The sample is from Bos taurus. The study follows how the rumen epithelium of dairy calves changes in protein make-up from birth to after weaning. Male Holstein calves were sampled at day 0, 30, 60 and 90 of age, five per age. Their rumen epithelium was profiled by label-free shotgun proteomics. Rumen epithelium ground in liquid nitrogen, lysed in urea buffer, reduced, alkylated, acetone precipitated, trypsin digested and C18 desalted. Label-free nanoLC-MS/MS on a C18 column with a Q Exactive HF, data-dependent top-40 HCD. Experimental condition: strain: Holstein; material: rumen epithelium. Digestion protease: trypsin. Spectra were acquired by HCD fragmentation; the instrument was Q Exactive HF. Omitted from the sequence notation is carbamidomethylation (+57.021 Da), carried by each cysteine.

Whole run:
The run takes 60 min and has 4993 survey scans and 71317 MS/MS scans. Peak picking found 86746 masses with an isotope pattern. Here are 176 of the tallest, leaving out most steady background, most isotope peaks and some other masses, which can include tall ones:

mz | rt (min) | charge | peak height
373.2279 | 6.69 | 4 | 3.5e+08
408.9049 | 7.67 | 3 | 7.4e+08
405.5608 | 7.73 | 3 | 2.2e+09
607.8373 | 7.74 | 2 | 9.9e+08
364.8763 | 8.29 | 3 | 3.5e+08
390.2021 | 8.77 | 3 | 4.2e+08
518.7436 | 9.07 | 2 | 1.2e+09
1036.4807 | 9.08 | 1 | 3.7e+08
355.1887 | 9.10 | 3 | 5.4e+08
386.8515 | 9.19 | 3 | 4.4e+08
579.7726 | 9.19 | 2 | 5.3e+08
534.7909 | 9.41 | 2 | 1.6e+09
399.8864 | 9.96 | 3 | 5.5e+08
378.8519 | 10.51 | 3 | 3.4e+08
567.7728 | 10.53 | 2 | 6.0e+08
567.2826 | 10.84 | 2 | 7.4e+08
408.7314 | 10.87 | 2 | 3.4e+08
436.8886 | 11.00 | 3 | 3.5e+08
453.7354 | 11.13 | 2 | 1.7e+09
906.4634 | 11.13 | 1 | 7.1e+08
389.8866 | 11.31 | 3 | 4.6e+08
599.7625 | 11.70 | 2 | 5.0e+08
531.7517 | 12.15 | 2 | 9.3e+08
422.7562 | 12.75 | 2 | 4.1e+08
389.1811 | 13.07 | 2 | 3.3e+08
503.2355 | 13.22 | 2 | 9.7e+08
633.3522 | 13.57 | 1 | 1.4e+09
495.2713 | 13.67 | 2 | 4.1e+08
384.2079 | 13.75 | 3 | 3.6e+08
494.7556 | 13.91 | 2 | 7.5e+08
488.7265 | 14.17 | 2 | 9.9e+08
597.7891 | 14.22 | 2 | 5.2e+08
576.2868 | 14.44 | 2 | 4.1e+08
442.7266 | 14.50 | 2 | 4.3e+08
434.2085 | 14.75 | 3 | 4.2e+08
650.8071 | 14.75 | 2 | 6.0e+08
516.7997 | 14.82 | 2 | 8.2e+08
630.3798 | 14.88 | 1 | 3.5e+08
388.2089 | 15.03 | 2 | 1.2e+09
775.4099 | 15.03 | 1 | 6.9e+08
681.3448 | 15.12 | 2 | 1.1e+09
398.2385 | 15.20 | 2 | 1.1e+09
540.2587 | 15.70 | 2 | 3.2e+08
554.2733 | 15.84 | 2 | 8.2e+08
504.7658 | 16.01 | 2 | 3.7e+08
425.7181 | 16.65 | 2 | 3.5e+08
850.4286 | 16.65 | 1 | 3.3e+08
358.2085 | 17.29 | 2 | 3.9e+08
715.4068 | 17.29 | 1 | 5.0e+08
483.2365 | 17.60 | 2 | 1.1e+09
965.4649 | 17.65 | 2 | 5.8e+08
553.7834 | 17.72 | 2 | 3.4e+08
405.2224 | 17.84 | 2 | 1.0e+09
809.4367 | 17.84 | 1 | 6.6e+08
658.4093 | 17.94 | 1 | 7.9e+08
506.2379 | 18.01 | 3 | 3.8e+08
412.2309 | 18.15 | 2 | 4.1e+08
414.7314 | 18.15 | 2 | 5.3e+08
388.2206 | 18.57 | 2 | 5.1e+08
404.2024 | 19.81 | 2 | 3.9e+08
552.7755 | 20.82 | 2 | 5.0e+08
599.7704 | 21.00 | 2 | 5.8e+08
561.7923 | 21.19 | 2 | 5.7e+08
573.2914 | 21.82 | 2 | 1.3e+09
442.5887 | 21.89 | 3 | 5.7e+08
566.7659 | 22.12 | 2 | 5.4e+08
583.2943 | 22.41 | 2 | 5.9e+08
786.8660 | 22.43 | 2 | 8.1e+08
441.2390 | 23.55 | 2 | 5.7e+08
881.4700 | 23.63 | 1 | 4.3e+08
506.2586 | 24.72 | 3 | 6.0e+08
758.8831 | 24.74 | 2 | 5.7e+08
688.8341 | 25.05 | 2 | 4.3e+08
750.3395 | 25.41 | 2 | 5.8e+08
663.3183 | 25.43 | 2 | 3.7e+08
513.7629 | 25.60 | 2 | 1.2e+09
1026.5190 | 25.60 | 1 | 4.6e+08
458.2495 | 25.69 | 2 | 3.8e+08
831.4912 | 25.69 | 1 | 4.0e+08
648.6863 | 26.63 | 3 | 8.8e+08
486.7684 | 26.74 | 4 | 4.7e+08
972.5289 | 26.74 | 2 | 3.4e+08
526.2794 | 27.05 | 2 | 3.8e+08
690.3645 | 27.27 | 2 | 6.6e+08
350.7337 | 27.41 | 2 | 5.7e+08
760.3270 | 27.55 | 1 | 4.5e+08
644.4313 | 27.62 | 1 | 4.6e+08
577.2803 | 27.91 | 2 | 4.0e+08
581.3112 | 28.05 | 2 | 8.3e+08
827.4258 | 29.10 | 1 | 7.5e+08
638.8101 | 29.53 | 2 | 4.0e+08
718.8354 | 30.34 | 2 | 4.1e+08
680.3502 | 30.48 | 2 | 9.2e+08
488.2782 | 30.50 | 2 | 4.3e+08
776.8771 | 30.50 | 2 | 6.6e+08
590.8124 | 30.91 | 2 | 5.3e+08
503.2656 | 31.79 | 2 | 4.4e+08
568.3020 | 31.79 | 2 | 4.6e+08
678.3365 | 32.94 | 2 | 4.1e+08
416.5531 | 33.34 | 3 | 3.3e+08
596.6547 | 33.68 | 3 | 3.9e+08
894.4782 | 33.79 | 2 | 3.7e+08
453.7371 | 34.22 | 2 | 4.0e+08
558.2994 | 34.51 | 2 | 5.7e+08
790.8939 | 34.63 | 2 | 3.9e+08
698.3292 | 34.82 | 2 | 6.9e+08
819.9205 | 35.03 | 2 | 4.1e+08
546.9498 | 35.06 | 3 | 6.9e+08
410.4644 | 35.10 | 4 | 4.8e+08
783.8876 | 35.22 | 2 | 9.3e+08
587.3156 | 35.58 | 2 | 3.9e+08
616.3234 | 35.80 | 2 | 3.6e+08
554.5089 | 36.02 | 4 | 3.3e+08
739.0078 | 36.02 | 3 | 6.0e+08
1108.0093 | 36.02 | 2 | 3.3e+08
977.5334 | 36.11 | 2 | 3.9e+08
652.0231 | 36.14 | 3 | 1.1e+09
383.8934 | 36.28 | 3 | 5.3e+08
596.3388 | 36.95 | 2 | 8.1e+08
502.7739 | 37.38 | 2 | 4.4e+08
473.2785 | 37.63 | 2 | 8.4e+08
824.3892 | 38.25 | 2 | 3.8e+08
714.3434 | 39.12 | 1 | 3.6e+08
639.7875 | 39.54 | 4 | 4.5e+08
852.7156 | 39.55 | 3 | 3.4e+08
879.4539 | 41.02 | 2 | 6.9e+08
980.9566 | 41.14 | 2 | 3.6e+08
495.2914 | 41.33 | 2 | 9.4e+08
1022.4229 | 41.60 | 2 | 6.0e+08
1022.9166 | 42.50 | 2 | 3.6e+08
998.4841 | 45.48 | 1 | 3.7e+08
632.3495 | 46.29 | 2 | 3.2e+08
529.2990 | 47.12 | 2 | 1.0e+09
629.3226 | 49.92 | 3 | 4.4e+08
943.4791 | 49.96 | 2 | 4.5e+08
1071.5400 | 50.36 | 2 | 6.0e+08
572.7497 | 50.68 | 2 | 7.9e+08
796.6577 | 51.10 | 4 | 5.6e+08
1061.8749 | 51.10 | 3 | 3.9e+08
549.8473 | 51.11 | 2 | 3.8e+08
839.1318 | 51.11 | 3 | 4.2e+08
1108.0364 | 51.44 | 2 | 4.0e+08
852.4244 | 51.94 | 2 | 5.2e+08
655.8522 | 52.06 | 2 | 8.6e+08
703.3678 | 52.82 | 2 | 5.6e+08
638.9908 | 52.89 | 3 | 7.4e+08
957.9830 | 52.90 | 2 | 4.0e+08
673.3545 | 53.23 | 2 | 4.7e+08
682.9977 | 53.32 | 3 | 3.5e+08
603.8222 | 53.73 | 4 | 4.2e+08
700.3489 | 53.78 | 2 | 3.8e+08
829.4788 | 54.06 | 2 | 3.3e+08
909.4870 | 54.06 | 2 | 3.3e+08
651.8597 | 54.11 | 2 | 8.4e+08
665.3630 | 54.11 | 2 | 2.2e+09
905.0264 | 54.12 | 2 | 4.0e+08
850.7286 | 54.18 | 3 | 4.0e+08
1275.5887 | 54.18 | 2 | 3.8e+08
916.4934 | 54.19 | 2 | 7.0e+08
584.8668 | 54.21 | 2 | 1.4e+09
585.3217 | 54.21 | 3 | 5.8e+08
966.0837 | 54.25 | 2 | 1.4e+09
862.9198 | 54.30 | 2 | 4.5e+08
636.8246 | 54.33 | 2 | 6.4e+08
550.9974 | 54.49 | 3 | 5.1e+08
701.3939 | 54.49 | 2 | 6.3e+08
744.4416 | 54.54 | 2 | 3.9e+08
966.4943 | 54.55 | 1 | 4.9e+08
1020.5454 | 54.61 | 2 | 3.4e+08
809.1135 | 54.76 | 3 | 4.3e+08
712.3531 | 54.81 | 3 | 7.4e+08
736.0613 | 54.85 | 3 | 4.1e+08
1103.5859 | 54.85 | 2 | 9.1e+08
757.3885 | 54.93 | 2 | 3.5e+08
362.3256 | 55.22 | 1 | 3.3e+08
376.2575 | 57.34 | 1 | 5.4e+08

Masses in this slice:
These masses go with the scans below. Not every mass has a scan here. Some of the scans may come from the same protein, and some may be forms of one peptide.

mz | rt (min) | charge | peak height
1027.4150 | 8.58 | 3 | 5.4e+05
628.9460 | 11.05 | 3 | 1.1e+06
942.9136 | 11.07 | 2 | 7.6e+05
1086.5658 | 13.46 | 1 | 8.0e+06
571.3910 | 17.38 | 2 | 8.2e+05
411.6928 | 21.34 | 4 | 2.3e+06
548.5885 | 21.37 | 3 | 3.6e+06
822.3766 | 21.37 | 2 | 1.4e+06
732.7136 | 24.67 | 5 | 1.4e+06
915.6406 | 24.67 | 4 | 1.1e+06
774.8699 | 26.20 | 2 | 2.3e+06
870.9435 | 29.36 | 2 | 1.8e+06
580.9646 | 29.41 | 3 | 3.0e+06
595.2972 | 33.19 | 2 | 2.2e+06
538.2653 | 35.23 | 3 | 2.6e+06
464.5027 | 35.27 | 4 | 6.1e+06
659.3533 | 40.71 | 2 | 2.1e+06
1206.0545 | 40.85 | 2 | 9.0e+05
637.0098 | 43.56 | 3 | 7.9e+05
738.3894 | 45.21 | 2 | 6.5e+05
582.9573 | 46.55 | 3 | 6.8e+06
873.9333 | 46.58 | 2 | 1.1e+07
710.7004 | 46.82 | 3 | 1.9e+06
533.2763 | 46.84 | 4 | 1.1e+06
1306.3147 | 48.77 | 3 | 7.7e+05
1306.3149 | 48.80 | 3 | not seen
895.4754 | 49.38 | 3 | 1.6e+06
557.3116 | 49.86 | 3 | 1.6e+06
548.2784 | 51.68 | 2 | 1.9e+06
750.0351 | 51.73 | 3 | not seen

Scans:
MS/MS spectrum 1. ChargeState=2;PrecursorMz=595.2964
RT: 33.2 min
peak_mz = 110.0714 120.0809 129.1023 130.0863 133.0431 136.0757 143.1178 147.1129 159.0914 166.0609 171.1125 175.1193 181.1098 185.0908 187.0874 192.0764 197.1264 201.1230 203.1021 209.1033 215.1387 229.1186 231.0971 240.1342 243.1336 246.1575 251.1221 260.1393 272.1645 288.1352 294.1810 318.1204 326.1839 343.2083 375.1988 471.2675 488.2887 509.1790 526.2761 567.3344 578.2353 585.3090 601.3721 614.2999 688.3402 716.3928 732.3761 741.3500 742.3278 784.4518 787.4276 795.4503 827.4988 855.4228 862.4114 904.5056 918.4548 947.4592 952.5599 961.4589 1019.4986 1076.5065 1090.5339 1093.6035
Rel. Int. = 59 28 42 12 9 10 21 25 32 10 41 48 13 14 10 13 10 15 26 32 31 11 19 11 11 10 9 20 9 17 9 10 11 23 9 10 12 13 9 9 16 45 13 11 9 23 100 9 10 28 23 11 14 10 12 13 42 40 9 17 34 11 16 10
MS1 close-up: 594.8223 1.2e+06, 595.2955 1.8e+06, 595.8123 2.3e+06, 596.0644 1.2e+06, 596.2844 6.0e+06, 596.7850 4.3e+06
Assigned peaks: 175.12 y1, 947.46 y8, 215.14 a2, 716.39 y6, 787.43 y7, 601.37 y5, 488.29 y4, 243.13 b2, 1076.51 y9, 246.16 y2, 133.04 imm(C(cam)), 375.20 y3
Best candidate: LECADLLEAR
Confidence: near certain, 99%
Protein: Aspartate--tRNA ligase, mitochondrial (DARS2, A6QPU5)

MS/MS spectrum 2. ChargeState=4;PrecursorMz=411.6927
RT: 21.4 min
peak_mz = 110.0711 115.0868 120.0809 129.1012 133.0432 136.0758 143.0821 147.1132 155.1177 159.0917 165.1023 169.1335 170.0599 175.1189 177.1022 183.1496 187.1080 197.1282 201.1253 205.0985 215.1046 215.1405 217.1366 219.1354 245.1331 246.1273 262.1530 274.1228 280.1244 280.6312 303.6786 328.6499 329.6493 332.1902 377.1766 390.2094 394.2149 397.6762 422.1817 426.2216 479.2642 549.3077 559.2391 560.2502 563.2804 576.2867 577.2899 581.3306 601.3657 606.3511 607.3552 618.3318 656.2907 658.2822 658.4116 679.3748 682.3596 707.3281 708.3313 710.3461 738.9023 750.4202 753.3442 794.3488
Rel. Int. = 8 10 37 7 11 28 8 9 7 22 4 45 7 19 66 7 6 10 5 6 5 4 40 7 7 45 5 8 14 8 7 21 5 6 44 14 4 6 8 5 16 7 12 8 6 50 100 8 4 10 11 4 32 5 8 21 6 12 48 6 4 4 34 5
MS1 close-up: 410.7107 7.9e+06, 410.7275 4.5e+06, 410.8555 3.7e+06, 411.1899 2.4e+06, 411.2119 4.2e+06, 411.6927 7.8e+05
Assigned peaks: 136.08 imm(Y), 159.09 imm(W), 175.12 y1, 133.04 imm(C(cam)), 110.07 imm(H), 205.10 y4-NH3(2+), 563.28 y5, 397.68 y7(2+), 426.22 y4, 794.35 y7
Best candidate: AGSTALYWACHGGHR
Confidence: very likely, 90%
Protein: Osteoclast-stimulating factor 1 (OSTF1, Q8MJ50)
Likely interfering peptide: GFCLPPHCSR, charge 3, m/z 410.86; its peaks: 262.15 y2, 422.18 y3, 559.24 y4, 656.29 y5, 753.34 y6

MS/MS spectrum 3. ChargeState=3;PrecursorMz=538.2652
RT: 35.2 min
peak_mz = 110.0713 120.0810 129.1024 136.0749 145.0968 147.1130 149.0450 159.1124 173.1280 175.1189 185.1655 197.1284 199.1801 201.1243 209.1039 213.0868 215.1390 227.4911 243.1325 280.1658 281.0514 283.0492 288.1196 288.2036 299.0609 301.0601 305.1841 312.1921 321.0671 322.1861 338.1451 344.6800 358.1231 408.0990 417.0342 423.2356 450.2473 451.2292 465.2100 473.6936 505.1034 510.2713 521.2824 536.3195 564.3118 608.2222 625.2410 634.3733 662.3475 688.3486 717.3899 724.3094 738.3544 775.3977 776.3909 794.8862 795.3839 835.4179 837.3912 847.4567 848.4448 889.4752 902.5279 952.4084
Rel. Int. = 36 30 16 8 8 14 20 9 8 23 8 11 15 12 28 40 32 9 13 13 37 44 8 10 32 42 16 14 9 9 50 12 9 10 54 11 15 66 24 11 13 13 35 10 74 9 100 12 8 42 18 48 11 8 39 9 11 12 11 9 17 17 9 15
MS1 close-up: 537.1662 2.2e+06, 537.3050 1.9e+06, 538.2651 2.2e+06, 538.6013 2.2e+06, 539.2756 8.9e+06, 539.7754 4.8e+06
Assigned peaks: 625.24 y5, 564.31 b5, 451.23 b4, 338.15 b3, 724.31 y6, 213.09 internal PD, 776.39 b7, 110.07 imm(H), 215.14 internal EI-CO, 209.10 b2, 465.21 y4, 889.48 b8, 305.18 y3, 129.10 y1-H2O, 147.11 y1, 243.13 internal EI, 201.12 y2-NH3, 837.39 y7, 423.24 a4, 536.32 a5, 408.10 internal CCS, 321.07 internal CC
Best candidate: AHEILPDLVCCSAK
Confidence: near certain, 99%
Protein: T-complex protein 1 subunit theta (CCT8, Q3ZCI9)

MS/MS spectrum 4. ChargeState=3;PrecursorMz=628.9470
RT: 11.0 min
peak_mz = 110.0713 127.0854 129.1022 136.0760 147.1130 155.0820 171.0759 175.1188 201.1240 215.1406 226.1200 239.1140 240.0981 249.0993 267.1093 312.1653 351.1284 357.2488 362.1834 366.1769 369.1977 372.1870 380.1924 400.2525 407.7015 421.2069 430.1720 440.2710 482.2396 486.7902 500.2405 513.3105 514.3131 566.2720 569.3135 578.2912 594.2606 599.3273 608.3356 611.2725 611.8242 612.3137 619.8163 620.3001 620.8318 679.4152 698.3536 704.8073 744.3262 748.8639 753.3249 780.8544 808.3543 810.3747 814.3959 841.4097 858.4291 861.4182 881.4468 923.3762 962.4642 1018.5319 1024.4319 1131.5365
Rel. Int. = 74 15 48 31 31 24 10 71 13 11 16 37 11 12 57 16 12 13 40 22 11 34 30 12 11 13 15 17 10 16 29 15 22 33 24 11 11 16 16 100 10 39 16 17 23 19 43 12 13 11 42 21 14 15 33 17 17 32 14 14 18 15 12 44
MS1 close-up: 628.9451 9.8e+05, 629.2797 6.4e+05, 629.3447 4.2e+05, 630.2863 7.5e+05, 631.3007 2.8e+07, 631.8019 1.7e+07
Assigned peaks: 110.07 imm(H), 175.12 y1, 267.11 b2, 698.35 y5, 753.32 y12(2+), 362.18 b3-H2O, 239.11 a2, 861.42 y6, 136.08 imm(Y), 380.19 b3, 569.31 y4, 962.46 y7, 440.27 y3, 808.35 b7, 923.38 b8, 744.33 y12-H2O(2+), 1024.43 b9, 704.81 y11(2+), 249.10 b2-H2O, 578.29 b5
Best candidate: HELPTDDDTYEEHKR
Confidence: near certain, 99%
Protein: E3 ubiquitin-protein ligase RNF181 (RNF181, Q3T0W3)

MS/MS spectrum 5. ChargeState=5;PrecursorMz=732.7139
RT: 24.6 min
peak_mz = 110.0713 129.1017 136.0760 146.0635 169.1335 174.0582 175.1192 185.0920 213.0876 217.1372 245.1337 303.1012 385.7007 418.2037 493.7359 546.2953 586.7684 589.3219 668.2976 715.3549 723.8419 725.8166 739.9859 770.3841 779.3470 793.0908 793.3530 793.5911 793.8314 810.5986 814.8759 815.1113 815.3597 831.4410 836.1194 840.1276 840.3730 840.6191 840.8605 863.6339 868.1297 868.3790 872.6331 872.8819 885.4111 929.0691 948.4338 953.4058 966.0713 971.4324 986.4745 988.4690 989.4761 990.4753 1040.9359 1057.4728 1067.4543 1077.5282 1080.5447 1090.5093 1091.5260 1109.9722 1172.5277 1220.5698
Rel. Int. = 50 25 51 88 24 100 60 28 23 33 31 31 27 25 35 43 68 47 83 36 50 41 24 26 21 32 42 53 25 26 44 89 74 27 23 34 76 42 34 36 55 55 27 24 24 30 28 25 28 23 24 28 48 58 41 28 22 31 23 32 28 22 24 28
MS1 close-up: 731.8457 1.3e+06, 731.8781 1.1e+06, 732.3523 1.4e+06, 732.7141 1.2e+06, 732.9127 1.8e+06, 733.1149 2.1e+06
Assigned peaks: 174.06 b1, 146.06 a1, 668.30 y11(2+), 586.77 y10(2+), 175.12 y1, 868.38 y7-NH3, 136.08 imm(Y), 110.07 imm(H), 546.30 y4, 725.82 y12(2+), 1040.94 y18(2+), 493.74 y8(2+), 303.10 b2, 385.70 y6(2+), 770.38 y6, 418.20 y3, 986.47 y8, 739.99 y19(3+), 885.41 y7, 1172.53 y10, 971.43 y25(3+)
Best candidate: [Acetyl]-METSGSLQDHSQVHGESEDLDYGETDSHKQDR
Confidence: very likely, 90%
Protein: Transmembrane protein 40 (TMEM40, G3X8F9)

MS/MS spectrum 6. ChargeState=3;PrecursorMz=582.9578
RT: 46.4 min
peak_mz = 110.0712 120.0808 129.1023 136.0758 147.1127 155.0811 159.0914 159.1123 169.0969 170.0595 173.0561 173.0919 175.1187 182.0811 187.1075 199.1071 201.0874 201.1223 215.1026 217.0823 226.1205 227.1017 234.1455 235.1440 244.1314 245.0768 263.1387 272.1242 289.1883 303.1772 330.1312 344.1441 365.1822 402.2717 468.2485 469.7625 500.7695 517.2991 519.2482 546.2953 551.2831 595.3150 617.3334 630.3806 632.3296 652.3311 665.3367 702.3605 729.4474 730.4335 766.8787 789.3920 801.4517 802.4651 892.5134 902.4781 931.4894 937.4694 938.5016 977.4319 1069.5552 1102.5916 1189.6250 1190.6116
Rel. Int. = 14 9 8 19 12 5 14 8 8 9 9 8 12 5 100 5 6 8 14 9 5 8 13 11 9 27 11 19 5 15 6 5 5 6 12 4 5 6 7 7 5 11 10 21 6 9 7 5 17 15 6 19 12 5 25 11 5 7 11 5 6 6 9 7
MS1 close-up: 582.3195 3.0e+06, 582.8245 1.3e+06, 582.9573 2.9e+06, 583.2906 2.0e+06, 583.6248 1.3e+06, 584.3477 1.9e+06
Assigned peaks: 187.11 a2, 789.39 y7, 215.10 b2, 110.07 imm(H), 234.15 y2, 147.11 y1, 595.32 y11(2+), 902.48 y8, 1189.63 y11, 652.33 y6, 129.10 y1-H2O, 330.13 b3, 766.88 y14(2+), 1102.59 y10, 344.14 internal VDE, 551.28 y5, 365.18 y3
Best candidate: DVDEVSSLLHTSVMSK
Confidence: near certain, 99%
Protein: T-complex protein 1 subunit theta (CCT8, Q3ZCI9)
Likely interfering peptide: DGVYVLDLAAK, charge 2, m/z 582.32; its peaks: 173.06 b2, 272.12 b3, 289.19 y3, 402.27 y4, 517.30 y5, 630.38 y6, 729.45 y7, 892.51 y8

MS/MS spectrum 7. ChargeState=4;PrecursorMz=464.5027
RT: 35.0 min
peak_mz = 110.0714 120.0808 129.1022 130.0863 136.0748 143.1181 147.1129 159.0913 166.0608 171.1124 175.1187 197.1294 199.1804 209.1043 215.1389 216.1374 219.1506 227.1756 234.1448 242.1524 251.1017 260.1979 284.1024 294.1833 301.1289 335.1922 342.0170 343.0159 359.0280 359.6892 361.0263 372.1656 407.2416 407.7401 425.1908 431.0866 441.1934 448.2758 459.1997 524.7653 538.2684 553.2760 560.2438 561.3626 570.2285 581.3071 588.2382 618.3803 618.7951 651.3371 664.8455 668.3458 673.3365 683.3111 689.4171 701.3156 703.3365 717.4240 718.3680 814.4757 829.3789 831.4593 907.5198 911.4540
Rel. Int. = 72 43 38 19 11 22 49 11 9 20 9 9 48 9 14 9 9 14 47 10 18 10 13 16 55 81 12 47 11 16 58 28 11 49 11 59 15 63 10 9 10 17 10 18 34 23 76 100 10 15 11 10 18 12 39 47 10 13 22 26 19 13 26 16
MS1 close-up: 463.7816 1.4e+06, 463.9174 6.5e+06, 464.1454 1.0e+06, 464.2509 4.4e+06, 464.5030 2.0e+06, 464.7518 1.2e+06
Assigned peaks: 110.07 imm(H), 147.11 y1, 199.18 a2, 120.08 imm(F), 129.10 y1-H2O, 581.31 y5, 718.37 y6, 130.09 y1-NH3, 294.18 y2, 359.69 y6(2+), 227.18 b2, 831.46 y7, 407.24 internal VLHG, 664.85 y12(2+), 197.13 y3(2+)
Best candidate: ILGSGVHSSSVLHGMVFK
Confidence: very likely, 90%
Protein: T-complex protein 1 subunit theta (CCT8, Q3ZCI9)

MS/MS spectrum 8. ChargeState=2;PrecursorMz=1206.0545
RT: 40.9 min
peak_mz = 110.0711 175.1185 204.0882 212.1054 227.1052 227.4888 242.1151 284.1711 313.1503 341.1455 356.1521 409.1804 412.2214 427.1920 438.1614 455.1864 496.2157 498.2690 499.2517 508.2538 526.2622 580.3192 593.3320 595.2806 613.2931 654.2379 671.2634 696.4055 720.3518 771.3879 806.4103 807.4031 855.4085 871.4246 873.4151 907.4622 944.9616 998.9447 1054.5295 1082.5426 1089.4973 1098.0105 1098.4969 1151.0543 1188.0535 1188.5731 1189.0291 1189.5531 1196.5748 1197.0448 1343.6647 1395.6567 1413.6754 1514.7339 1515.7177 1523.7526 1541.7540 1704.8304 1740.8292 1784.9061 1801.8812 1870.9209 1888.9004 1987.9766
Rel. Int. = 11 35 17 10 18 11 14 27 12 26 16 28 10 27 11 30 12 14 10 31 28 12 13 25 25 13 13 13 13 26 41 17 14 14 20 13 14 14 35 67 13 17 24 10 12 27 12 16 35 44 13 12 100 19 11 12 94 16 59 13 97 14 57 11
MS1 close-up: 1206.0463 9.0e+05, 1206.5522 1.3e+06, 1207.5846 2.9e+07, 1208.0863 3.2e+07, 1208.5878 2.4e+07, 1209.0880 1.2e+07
Assigned peaks: 1413.68 y11, 1740.83 y14, 1197.04 precursor-H2O(2+), 806.41 y6, 1054.53 y8, 175.12 y1, 455.19 internal PENN, 341.15 internal PEN, 1514.73 y12, 1098.01 y18(2+), 654.24 b6-NH3, 1089.50 y18-NH3(2+), 907.46 y7, 671.26 b6, 580.32 y4, 1395.66 y11-H2O
Best candidate: DTPENNPETPFDFTPENYKR
Confidence: very likely, 90%
Protein: NADH dehydrogenase [ubiquinone] flavoprotein 2, mitochondrial (NDUFV2, P04394)

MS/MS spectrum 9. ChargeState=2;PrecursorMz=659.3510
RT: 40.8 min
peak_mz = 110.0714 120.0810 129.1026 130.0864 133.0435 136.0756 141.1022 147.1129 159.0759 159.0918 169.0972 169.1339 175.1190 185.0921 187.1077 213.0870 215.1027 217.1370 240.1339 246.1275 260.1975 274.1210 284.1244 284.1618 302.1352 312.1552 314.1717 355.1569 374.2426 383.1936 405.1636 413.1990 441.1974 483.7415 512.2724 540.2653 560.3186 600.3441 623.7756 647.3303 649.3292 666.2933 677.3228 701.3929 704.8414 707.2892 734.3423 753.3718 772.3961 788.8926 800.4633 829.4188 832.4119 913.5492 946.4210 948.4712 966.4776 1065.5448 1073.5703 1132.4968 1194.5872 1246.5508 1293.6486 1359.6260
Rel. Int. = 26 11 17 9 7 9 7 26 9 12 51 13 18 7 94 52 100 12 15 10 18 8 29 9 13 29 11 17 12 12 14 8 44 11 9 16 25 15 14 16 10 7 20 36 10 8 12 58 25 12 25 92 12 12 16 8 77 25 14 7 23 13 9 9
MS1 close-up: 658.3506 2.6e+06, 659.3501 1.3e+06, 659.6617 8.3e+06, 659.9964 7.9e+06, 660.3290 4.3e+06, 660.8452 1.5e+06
Assigned peaks: 701.39 y7, 800.46 y8, 175.12 y1, 600.34 y6, 1073.57 y10, 405.16 b3, 913.55 y9, 217.14 a2, 133.04 imm(C(cam))
Best candidate: LMCLVTGAPSIR
Confidence: very likely, 90%
Protein: Aspartate--tRNA ligase, mitochondrial (DARS2, A6QPU5)

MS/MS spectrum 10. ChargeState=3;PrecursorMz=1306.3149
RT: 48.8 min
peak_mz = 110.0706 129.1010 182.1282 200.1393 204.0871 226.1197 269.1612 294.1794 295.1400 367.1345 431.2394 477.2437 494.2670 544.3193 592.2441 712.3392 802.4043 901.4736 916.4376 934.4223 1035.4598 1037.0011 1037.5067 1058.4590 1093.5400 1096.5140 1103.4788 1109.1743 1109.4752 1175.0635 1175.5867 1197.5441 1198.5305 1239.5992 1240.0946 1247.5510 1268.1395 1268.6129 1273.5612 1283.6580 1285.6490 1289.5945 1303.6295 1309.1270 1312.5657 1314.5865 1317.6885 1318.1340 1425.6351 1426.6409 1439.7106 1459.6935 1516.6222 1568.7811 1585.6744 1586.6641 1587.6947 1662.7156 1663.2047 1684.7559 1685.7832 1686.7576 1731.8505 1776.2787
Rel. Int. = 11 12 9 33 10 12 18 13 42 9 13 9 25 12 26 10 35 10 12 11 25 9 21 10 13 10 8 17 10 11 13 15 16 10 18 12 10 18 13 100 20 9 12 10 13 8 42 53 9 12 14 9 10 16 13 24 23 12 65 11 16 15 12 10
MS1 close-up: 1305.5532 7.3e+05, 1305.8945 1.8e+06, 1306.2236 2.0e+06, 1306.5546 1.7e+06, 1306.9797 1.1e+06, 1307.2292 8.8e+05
Assigned peaks: 1283.66 y13, 802.40 y8, 1035.46 b11, 1037.51 b20(2+) isotope, 1240.09 b23(2+) isotope, 1685.78 b17-NH3, 1568.78 y16, 1093.54 b21(2+), 916.44 b18(2+), 1247.55 b13, 226.12 internal PGA, 1731.85 y17, 1175.06 b22(2+), 110.07 imm(H), 1309.13 b25-NH3(2+), 901.47 y9, 712.34 b8, 1239.60 b23(2+), 1459.69 b15, 1037.00 b20(2+)
Best candidate: RGGSPGAEHGEPDVLKDELQLYEGVPGEVVPSGESGLR
Confidence: very likely, 90%
Protein: Transmembrane protein 40 (TMEM40, G3X8F9)

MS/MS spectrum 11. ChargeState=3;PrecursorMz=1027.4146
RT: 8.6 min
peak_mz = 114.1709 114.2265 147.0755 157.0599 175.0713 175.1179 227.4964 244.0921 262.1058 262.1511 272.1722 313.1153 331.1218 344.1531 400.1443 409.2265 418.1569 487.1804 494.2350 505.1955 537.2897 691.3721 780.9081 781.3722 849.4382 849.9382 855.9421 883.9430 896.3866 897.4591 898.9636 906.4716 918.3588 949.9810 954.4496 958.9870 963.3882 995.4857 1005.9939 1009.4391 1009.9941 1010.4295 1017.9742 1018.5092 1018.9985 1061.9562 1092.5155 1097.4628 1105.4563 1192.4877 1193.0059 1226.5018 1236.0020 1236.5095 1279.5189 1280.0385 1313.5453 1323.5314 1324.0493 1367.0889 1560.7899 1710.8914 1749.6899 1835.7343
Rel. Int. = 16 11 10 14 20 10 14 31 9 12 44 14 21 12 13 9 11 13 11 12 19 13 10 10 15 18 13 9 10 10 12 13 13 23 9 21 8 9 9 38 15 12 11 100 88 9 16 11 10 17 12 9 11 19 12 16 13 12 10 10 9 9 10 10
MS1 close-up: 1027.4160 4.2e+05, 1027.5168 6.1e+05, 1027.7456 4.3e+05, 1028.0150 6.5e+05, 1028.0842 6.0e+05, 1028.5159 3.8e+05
Assigned peaks: 272.17 y2, 244.09 b3-H2O, 331.12 b4-H2O, 175.07 b2, 537.29 y4, 1236.51 y24(2+) isotope, 1192.49 y23(2+), 157.06 b2-H2O, 1313.55 y11, 918.36 y17(2+), 1279.52 y25(2+), 505.20 b6-H2O, 418.16 b5-H2O, 1236.00 y24(2+), 1097.46 y9, 896.39 y7, 147.08 a2, 175.12 y1, 1835.73 y17, 1105.46 y21(2+), 781.37 y6, 1749.69 b20-H2O, 1226.50 y10, 1061.96 y20(2+), 262.11 b3, 409.23 y3
Best candidate: SSSSSSSSSSSSSLSSSSSSSENSDEDQHPR
Confidence: near certain, 98%
Protein: Transmembrane protein 40 (TMEM40, G3X8F9)

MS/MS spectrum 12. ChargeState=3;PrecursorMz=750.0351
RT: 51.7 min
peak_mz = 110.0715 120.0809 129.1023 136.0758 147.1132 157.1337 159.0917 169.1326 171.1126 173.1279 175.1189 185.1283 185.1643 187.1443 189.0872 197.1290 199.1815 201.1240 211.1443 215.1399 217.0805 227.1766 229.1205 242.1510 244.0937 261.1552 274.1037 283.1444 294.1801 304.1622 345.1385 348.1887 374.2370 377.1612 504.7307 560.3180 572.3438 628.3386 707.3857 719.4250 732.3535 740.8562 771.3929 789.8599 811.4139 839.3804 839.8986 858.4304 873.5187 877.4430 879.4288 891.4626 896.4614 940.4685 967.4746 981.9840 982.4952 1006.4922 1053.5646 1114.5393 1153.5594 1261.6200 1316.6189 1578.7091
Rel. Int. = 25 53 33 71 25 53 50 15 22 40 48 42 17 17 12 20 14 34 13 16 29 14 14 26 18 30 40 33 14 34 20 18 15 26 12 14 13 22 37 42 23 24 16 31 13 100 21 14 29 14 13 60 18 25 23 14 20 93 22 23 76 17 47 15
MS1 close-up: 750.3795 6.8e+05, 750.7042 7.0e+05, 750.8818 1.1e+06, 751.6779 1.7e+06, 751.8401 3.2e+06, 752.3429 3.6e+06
Assigned peaks: no ion series assigned
Best candidate: no peptide assigned
Several fragments fit a peptide of similar m/z: AIYFDGDFGQIVR, charge 2, m/z 750.88; its peaks: 175.12 y1, 185.13 b2, 348.19 b3, 719.43 y6, 891.46 y8, 1006.49 y9, 1153.56 y10, 1316.62 y11

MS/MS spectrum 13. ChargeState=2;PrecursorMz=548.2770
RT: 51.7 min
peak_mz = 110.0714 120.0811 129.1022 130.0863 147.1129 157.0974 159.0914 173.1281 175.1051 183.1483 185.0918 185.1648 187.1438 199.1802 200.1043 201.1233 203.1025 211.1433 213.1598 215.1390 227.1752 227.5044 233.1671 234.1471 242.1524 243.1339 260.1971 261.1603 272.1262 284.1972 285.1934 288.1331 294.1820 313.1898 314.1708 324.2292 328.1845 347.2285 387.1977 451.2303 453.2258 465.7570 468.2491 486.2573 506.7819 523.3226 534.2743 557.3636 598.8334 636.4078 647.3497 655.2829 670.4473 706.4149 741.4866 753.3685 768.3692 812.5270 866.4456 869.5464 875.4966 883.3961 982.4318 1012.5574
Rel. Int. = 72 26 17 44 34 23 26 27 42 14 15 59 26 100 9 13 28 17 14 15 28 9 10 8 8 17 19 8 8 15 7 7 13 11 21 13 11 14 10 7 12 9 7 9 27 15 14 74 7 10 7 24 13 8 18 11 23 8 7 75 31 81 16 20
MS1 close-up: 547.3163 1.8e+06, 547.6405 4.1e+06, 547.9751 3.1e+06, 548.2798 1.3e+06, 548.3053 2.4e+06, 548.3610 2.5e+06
Assigned peaks: 883.40 y7, 185.16 a2, 120.08 imm(F), 655.28 y5, 768.37 y6, 213.16 b2, 453.23 y3, 328.18 b3
Best candidate: IVDISDMFR
Confidence: near certain, 98%
Protein: Aspartate--tRNA ligase, mitochondrial (DARS2, A6QPU5)
Likely interfering peptide: LLGAALPLLSK, charge 2, m/z 548.36; its peaks: 147.11 y1, 227.18 b2, 284.20 b3, 347.23 y3, 557.36 y5, 636.41 b7, 670.45 y6, 741.49 y7, 812.53 y8, 869.55 y9

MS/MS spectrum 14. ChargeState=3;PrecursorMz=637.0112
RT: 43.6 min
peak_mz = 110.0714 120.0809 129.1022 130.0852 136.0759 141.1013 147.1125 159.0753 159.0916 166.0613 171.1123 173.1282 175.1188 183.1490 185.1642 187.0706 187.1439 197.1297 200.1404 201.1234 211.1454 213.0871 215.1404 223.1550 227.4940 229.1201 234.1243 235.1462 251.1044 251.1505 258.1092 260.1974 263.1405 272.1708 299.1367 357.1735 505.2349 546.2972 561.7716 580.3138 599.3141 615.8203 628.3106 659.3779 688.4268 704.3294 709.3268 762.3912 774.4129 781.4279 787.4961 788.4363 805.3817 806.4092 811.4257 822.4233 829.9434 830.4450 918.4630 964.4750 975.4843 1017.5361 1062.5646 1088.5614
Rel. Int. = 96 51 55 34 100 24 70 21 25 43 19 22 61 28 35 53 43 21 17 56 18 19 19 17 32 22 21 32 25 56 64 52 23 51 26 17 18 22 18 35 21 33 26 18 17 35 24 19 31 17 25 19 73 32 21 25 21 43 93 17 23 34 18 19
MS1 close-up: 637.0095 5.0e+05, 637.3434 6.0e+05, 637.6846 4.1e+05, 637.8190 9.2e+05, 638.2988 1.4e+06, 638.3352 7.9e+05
Assigned peaks: 136.08 imm(Y), 110.07 imm(H), 805.38 b7-NH3, 147.11 y1, 251.15 b2, 129.10 y1-H2O, 260.20 y2, 130.09 y1-NH3, 787.50 y7, 599.31 y15(3+), 829.94 y14(2+), 561.77 b9(2+), 223.16 a2, 688.43 y6
Best candidate: IHNSELQHYVLDTVLK
Confidence: very likely, 90%
Protein: a variant or close relative of Aspartate--tRNA ligase, mitochondrial (DARS2, A6QPU5)

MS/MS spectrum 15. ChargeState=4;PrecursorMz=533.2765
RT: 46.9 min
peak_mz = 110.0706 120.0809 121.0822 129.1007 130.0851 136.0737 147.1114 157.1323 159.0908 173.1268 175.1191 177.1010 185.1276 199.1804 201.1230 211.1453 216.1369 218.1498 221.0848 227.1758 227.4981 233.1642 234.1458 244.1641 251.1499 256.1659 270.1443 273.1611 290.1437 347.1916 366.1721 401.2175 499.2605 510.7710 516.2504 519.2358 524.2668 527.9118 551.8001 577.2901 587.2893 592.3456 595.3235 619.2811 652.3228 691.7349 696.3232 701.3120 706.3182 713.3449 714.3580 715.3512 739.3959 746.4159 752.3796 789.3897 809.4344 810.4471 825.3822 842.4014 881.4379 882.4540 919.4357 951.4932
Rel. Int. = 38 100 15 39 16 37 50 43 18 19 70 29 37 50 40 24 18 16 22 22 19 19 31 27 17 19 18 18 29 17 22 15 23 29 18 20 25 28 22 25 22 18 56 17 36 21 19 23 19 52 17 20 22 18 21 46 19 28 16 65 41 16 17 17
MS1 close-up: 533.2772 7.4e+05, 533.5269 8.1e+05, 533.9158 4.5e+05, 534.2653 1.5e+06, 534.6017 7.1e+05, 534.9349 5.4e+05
Against scan 6, this peptide measures about 383.23 Da heavier. Shared peaks include that scan's y1, y2, y6, y7 and y11(2+). Shifted by that mass: scan 6's b3 to 713.34 (b6 here).
Assigned peaks: 842.40 b7, 595.32 y11(2+), 713.34 b6, 147.11 y1, 789.39 y7, 129.10 y1-H2O, 110.07 imm(H), 652.32 y6, 234.15 y2, 499.26 b4, 551.80 y10(2+), 696.32 b6-NH3, 216.14 y2-H2O, 130.09 y1-NH3, 825.38 b7-NH3
Best candidate: NLRDVDEVSSLLHTSVMSK
Confidence: near certain, 99%
Protein: T-complex protein 1 subunit theta (CCT8, Q3ZCI9)

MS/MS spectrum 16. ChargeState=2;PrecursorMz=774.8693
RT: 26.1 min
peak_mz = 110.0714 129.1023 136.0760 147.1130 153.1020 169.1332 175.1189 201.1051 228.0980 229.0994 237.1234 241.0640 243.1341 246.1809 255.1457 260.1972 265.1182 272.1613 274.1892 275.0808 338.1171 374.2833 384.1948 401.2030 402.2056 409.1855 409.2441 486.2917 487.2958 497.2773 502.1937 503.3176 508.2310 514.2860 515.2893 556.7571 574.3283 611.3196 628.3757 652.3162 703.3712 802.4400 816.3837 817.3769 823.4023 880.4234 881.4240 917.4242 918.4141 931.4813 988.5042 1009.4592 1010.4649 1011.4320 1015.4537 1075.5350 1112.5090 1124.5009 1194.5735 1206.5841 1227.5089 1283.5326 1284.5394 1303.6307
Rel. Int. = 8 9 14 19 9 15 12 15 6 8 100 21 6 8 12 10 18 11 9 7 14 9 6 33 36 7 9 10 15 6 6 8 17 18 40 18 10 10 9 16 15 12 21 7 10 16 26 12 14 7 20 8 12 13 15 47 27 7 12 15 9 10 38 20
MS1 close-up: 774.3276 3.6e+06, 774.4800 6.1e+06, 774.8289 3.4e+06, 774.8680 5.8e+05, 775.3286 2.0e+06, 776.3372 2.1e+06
Assigned peaks: 1075.54 y10, 988.50 y9, 1303.63 y12, 652.32 y12(2+), 1206.58 y11, 703.37 y6, 802.44 y7, 175.12 y1, 574.33 y5, 931.48 y8, 228.10 b3-H2O
Best candidate: GSTPMSGEVEASQLR
Confidence: near certain, 99%
Protein: a variant or close relative of Transmembrane protein 40 (TMEM40, G3X8F9)

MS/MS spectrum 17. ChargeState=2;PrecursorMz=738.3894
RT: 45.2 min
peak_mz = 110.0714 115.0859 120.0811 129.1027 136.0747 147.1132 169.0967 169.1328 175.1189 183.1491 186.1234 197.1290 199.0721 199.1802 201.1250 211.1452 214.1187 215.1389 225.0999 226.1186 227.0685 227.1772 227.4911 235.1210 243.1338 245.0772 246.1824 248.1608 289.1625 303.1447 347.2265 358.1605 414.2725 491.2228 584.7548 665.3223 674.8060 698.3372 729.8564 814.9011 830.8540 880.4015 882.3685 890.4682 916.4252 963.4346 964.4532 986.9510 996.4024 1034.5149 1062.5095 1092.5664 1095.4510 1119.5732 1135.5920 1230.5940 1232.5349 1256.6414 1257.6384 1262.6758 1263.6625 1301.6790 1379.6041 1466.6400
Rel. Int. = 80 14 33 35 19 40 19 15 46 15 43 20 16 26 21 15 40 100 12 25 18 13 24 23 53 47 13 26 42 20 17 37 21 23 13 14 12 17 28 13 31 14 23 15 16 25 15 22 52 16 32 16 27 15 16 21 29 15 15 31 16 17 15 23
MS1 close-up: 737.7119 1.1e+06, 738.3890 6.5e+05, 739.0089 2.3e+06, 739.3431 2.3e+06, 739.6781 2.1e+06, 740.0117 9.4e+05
Assigned peaks: 186.12 a2, 214.12 b2, 147.11 y1, 129.10 y1-H2O, 1062.51 b10, 1262.68 y12, 963.43 b9, 1230.59 b12, 414.27 y4, 1092.57 y10, 1034.51 a10, 246.18 y2
Best candidate: NVGLDIEAEVPAVK with a sodium ion in place of a proton (+21.982 Da) (unlocalised)
Confidence: toss-up, 40%
Protein: T-complex protein 1 subunit theta (CCT8, Q3ZCI9), if the peptide is right

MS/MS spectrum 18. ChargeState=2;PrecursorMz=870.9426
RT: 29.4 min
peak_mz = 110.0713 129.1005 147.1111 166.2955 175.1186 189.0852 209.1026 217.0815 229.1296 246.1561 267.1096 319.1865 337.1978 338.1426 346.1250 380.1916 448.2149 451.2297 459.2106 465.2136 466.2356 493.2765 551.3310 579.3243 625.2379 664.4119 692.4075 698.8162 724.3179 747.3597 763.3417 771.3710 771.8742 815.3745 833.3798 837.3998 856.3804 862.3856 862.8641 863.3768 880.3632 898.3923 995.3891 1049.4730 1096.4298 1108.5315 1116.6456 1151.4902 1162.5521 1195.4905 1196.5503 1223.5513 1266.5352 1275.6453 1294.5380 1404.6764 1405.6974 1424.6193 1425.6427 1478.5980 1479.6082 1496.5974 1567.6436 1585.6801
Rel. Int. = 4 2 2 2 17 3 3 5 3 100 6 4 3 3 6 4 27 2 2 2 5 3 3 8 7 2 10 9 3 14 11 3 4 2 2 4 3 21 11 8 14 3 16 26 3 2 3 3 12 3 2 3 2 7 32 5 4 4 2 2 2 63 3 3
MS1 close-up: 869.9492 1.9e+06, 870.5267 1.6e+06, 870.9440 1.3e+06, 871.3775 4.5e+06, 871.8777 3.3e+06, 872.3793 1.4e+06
Compared with scan 3, this peptide measures about 128.10 Da heavier. The peaks in common include that scan's y1, y4, y5, y6 and y7. Moved by the same mass: scan 3's b2 to 337.20 (b3 here), b3 to 466.24 (b4 here), b4 to 579.32 (b5 here), b5 to 692.41 (b6 here).
Assigned peaks: 1049.47 y9, 1162.55 y10, 692.41 b6, 579.32 b5, 1275.65 y11, 625.24 y5, 1404.68 y12, 466.24 b4, 837.40 y7, 110.07 imm(H), 771.87 y13(2+) isotope, 319.19 b3-H2O, 337.20 b3, 771.37 y13(2+), 1116.65 b10, 724.32 y6, 551.33 a5, 465.21 y4, 147.11 y1, 664.41 a6, 129.10 y1-H2O
Best candidate: KAHEILPDLVCCSAK
Confidence: near certain, 99%
Protein: T-complex protein 1 subunit theta (CCT8, Q3ZCI9)

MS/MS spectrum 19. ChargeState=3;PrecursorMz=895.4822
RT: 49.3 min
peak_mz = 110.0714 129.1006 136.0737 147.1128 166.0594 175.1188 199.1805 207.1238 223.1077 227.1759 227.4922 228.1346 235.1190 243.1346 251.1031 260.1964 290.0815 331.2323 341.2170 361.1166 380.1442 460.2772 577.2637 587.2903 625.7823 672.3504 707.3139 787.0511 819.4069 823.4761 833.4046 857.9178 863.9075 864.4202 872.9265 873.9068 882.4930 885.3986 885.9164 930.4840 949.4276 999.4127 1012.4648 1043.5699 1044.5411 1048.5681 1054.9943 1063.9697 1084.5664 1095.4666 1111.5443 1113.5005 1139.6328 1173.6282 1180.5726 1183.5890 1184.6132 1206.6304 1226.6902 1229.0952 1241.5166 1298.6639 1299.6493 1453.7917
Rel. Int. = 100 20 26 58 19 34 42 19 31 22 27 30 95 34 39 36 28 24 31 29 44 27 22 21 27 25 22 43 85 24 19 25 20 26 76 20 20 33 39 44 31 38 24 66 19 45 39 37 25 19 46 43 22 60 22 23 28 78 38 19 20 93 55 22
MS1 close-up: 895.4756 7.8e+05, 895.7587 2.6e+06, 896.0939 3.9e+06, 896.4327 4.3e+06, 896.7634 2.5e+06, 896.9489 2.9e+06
Assigned peaks: 147.11 y1, 1048.57 y20(2+), 199.18 a2, 1226.69 y12, 1139.63 y11, 1453.79 y14, 227.18 b2, 587.29 b5
Best candidate: ILCEAPMESVVQVSGTVISRPPGQK with an M+2 precursor
Confidence: likely, 75%
Protein: Aspartate--tRNA ligase, mitochondrial (DARS2, A6QPU5), if the peptide is right

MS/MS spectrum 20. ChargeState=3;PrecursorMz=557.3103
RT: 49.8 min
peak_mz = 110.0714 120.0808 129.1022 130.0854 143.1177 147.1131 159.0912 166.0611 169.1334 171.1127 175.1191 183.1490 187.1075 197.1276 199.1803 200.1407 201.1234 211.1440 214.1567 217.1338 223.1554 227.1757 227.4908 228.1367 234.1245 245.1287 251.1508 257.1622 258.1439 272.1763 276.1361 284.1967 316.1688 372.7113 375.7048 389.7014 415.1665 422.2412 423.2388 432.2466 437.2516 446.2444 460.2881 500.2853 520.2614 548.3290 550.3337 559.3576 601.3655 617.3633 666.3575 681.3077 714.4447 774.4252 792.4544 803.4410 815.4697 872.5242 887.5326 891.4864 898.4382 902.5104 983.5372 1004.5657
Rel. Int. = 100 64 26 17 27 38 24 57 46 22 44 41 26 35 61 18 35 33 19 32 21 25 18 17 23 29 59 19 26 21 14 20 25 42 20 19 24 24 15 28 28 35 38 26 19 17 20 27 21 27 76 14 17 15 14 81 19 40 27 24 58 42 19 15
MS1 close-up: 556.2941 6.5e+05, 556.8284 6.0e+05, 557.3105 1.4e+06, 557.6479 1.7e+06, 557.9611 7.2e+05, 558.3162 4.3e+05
Assigned peaks: 110.07 imm(H), 666.36 y5, 120.08 imm(F), 251.15 b2, 372.71 b7(2+), 147.11 y1, 446.24 b8(2+), 437.25 b4, 258.14 y2-NH3, 129.10 y1-H2O, 422.24 y3, 891.49 b8, 223.16 a2, 550.33 b5, 983.54 y8, 257.16 y2-H2O, 130.09 y1-NH3, 1004.57 b9
Best candidate: IHSVLHGFIPFFQK
Confidence: near certain, 99%
Protein: Transmembrane protein 40 (TMEM40, G3X8F9)

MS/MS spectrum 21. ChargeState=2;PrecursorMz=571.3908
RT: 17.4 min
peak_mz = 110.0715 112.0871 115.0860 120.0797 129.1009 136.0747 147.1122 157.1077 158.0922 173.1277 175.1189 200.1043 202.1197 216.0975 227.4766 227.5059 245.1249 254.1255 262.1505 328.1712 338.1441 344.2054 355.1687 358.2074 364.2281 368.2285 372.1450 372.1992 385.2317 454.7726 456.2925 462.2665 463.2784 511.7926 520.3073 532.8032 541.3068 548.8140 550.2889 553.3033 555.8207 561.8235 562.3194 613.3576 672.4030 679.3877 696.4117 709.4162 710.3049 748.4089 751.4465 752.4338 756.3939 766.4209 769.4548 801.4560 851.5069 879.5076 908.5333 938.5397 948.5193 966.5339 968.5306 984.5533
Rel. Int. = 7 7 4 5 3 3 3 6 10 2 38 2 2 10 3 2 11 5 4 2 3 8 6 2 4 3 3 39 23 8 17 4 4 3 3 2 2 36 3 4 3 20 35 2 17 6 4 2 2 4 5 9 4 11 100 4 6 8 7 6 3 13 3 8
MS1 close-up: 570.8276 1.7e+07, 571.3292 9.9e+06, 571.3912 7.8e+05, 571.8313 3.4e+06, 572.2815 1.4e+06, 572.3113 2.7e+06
Assigned peaks: no ion series assigned
Best candidate: not identified

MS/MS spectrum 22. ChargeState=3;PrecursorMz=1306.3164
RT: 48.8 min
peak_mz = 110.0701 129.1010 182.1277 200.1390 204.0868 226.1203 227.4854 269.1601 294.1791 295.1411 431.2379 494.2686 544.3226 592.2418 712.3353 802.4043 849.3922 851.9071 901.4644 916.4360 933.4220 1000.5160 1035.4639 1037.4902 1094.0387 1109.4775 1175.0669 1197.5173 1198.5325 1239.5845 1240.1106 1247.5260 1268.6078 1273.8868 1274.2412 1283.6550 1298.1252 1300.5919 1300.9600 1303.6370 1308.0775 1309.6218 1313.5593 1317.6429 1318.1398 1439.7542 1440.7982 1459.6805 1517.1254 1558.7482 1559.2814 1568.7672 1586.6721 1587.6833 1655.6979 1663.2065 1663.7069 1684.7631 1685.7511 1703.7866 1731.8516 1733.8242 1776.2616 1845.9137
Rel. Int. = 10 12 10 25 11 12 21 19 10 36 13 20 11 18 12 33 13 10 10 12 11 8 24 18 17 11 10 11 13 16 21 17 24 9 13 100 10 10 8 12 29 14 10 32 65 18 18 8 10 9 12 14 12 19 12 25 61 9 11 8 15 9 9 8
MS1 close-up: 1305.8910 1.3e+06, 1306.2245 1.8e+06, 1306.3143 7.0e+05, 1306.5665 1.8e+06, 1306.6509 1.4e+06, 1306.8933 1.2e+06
The same precursor as scan 10 and at about the same time. The peaks in common include that scan's b18(2+), b22(2+), b23(2+), y8, y9, y13, y16 and y17.
Assigned peaks: 1283.66 y13, 1318.14 b25(2+) isotope, 802.40 y8, 1317.64 b25(2+), 1035.46 b11, 1439.75 y15, 1247.53 b13, 1239.58 b23(2+), 1731.85 y17, 1568.77 y16, 849.39 b9, 916.44 b18(2+), 712.34 b8, 901.46 y9, 110.07 imm(H), 851.91 b17(2+), 1175.07 b22(2+), 1459.68 b15
Best candidate: RGGSPGAEHGEPDVLKDELQLYEGVPGEVVPSGESGLR
Confidence: very likely, 90%
Protein: Transmembrane protein 40 (TMEM40, G3X8F9)

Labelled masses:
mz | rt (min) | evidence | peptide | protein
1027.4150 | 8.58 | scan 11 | SSSSSSSSSSSSSLSSSSSSSENSDEDQHPR | TMEM40
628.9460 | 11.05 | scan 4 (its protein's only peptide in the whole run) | HELPTDDDTYEEHKR | RNF181 (rests on one peptide)
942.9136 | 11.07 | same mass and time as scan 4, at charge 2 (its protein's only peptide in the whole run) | HELPTDDDTYEEHKR | RNF181 (rests on one peptide)
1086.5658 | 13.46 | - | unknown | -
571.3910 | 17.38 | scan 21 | unknown | -
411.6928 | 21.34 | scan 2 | AGSTALYWACHGGHR | OSTF1
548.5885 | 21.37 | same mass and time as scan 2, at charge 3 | AGSTALYWACHGGHR | OSTF1
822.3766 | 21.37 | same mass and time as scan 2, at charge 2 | AGSTALYWACHGGHR | OSTF1
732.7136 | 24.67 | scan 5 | [Acetyl]-METSGSLQDHSQVHGESEDLDYGETDSHKQDR | TMEM40
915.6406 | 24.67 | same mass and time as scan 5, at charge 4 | [Acetyl]-METSGSLQDHSQVHGESEDLDYGETDSHKQDR | TMEM40
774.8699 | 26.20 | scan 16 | GSTPMSGEVEASQLR | a variant or close relative of TMEM40
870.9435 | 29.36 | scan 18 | KAHEILPDLVCCSAK | CCT8
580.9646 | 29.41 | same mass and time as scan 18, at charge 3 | KAHEILPDLVCCSAK | CCT8
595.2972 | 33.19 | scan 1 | LECADLLEAR | DARS2
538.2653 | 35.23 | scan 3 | AHEILPDLVCCSAK | CCT8
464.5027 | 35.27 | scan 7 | ILGSGVHSSSVLHGMVFK | CCT8
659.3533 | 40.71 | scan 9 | LMCLVTGAPSIR | DARS2
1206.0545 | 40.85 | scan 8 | DTPENNPETPFDFTPENYKR | NDUFV2
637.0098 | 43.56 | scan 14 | IHNSELQHYVLDTVLK | a variant or close relative of DARS2
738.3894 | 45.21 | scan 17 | NVGLDIEAEVPAVK with a sodium ion in place of a proton (+21.982 Da); the site is not settled (only a guess) | CCT8, if the peptide is right
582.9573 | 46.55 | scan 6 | DVDEVSSLLHTSVMSK | CCT8
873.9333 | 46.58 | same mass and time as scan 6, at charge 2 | DVDEVSSLLHTSVMSK | CCT8
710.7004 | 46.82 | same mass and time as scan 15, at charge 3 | NLRDVDEVSSLLHTSVMSK | CCT8
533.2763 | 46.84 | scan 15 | NLRDVDEVSSLLHTSVMSK | CCT8
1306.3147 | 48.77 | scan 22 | RGGSPGAEHGEPDVLKDELQLYEGVPGEVVPSGESGLR | TMEM40
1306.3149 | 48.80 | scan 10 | RGGSPGAEHGEPDVLKDELQLYEGVPGEVVPSGESGLR | TMEM40
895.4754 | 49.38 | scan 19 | ILCEAPMESVVQVSGTVISRPPGQK with an M+2 precursor (uncertain) | DARS2, if the peptide is right
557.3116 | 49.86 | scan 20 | IHSVLHGFIPFFQK | TMEM40
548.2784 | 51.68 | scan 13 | IVDISDMFR | DARS2
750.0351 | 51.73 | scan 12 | unknown | -

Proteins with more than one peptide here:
- Scans 1, 9, 13 and 14: 4 peptides of Aspartate--tRNA ligase, mitochondrial (DARS2, A6QPU5) or of its close relatives. Scan 19 may belong here too.
- Scans 3, 6, 7, 15 and 18: 5 peptides of T-complex protein 1 subunit theta (CCT8, Q3ZCI9). These scans cover residues 138-171 and 207-224 of its 548 residues. Scan 17 may belong here too.
- Scans 5, 10, 11, 16, 20 and 22: 5 peptides of Transmembrane protein 40 (TMEM40, G3X8F9) or of its close relatives.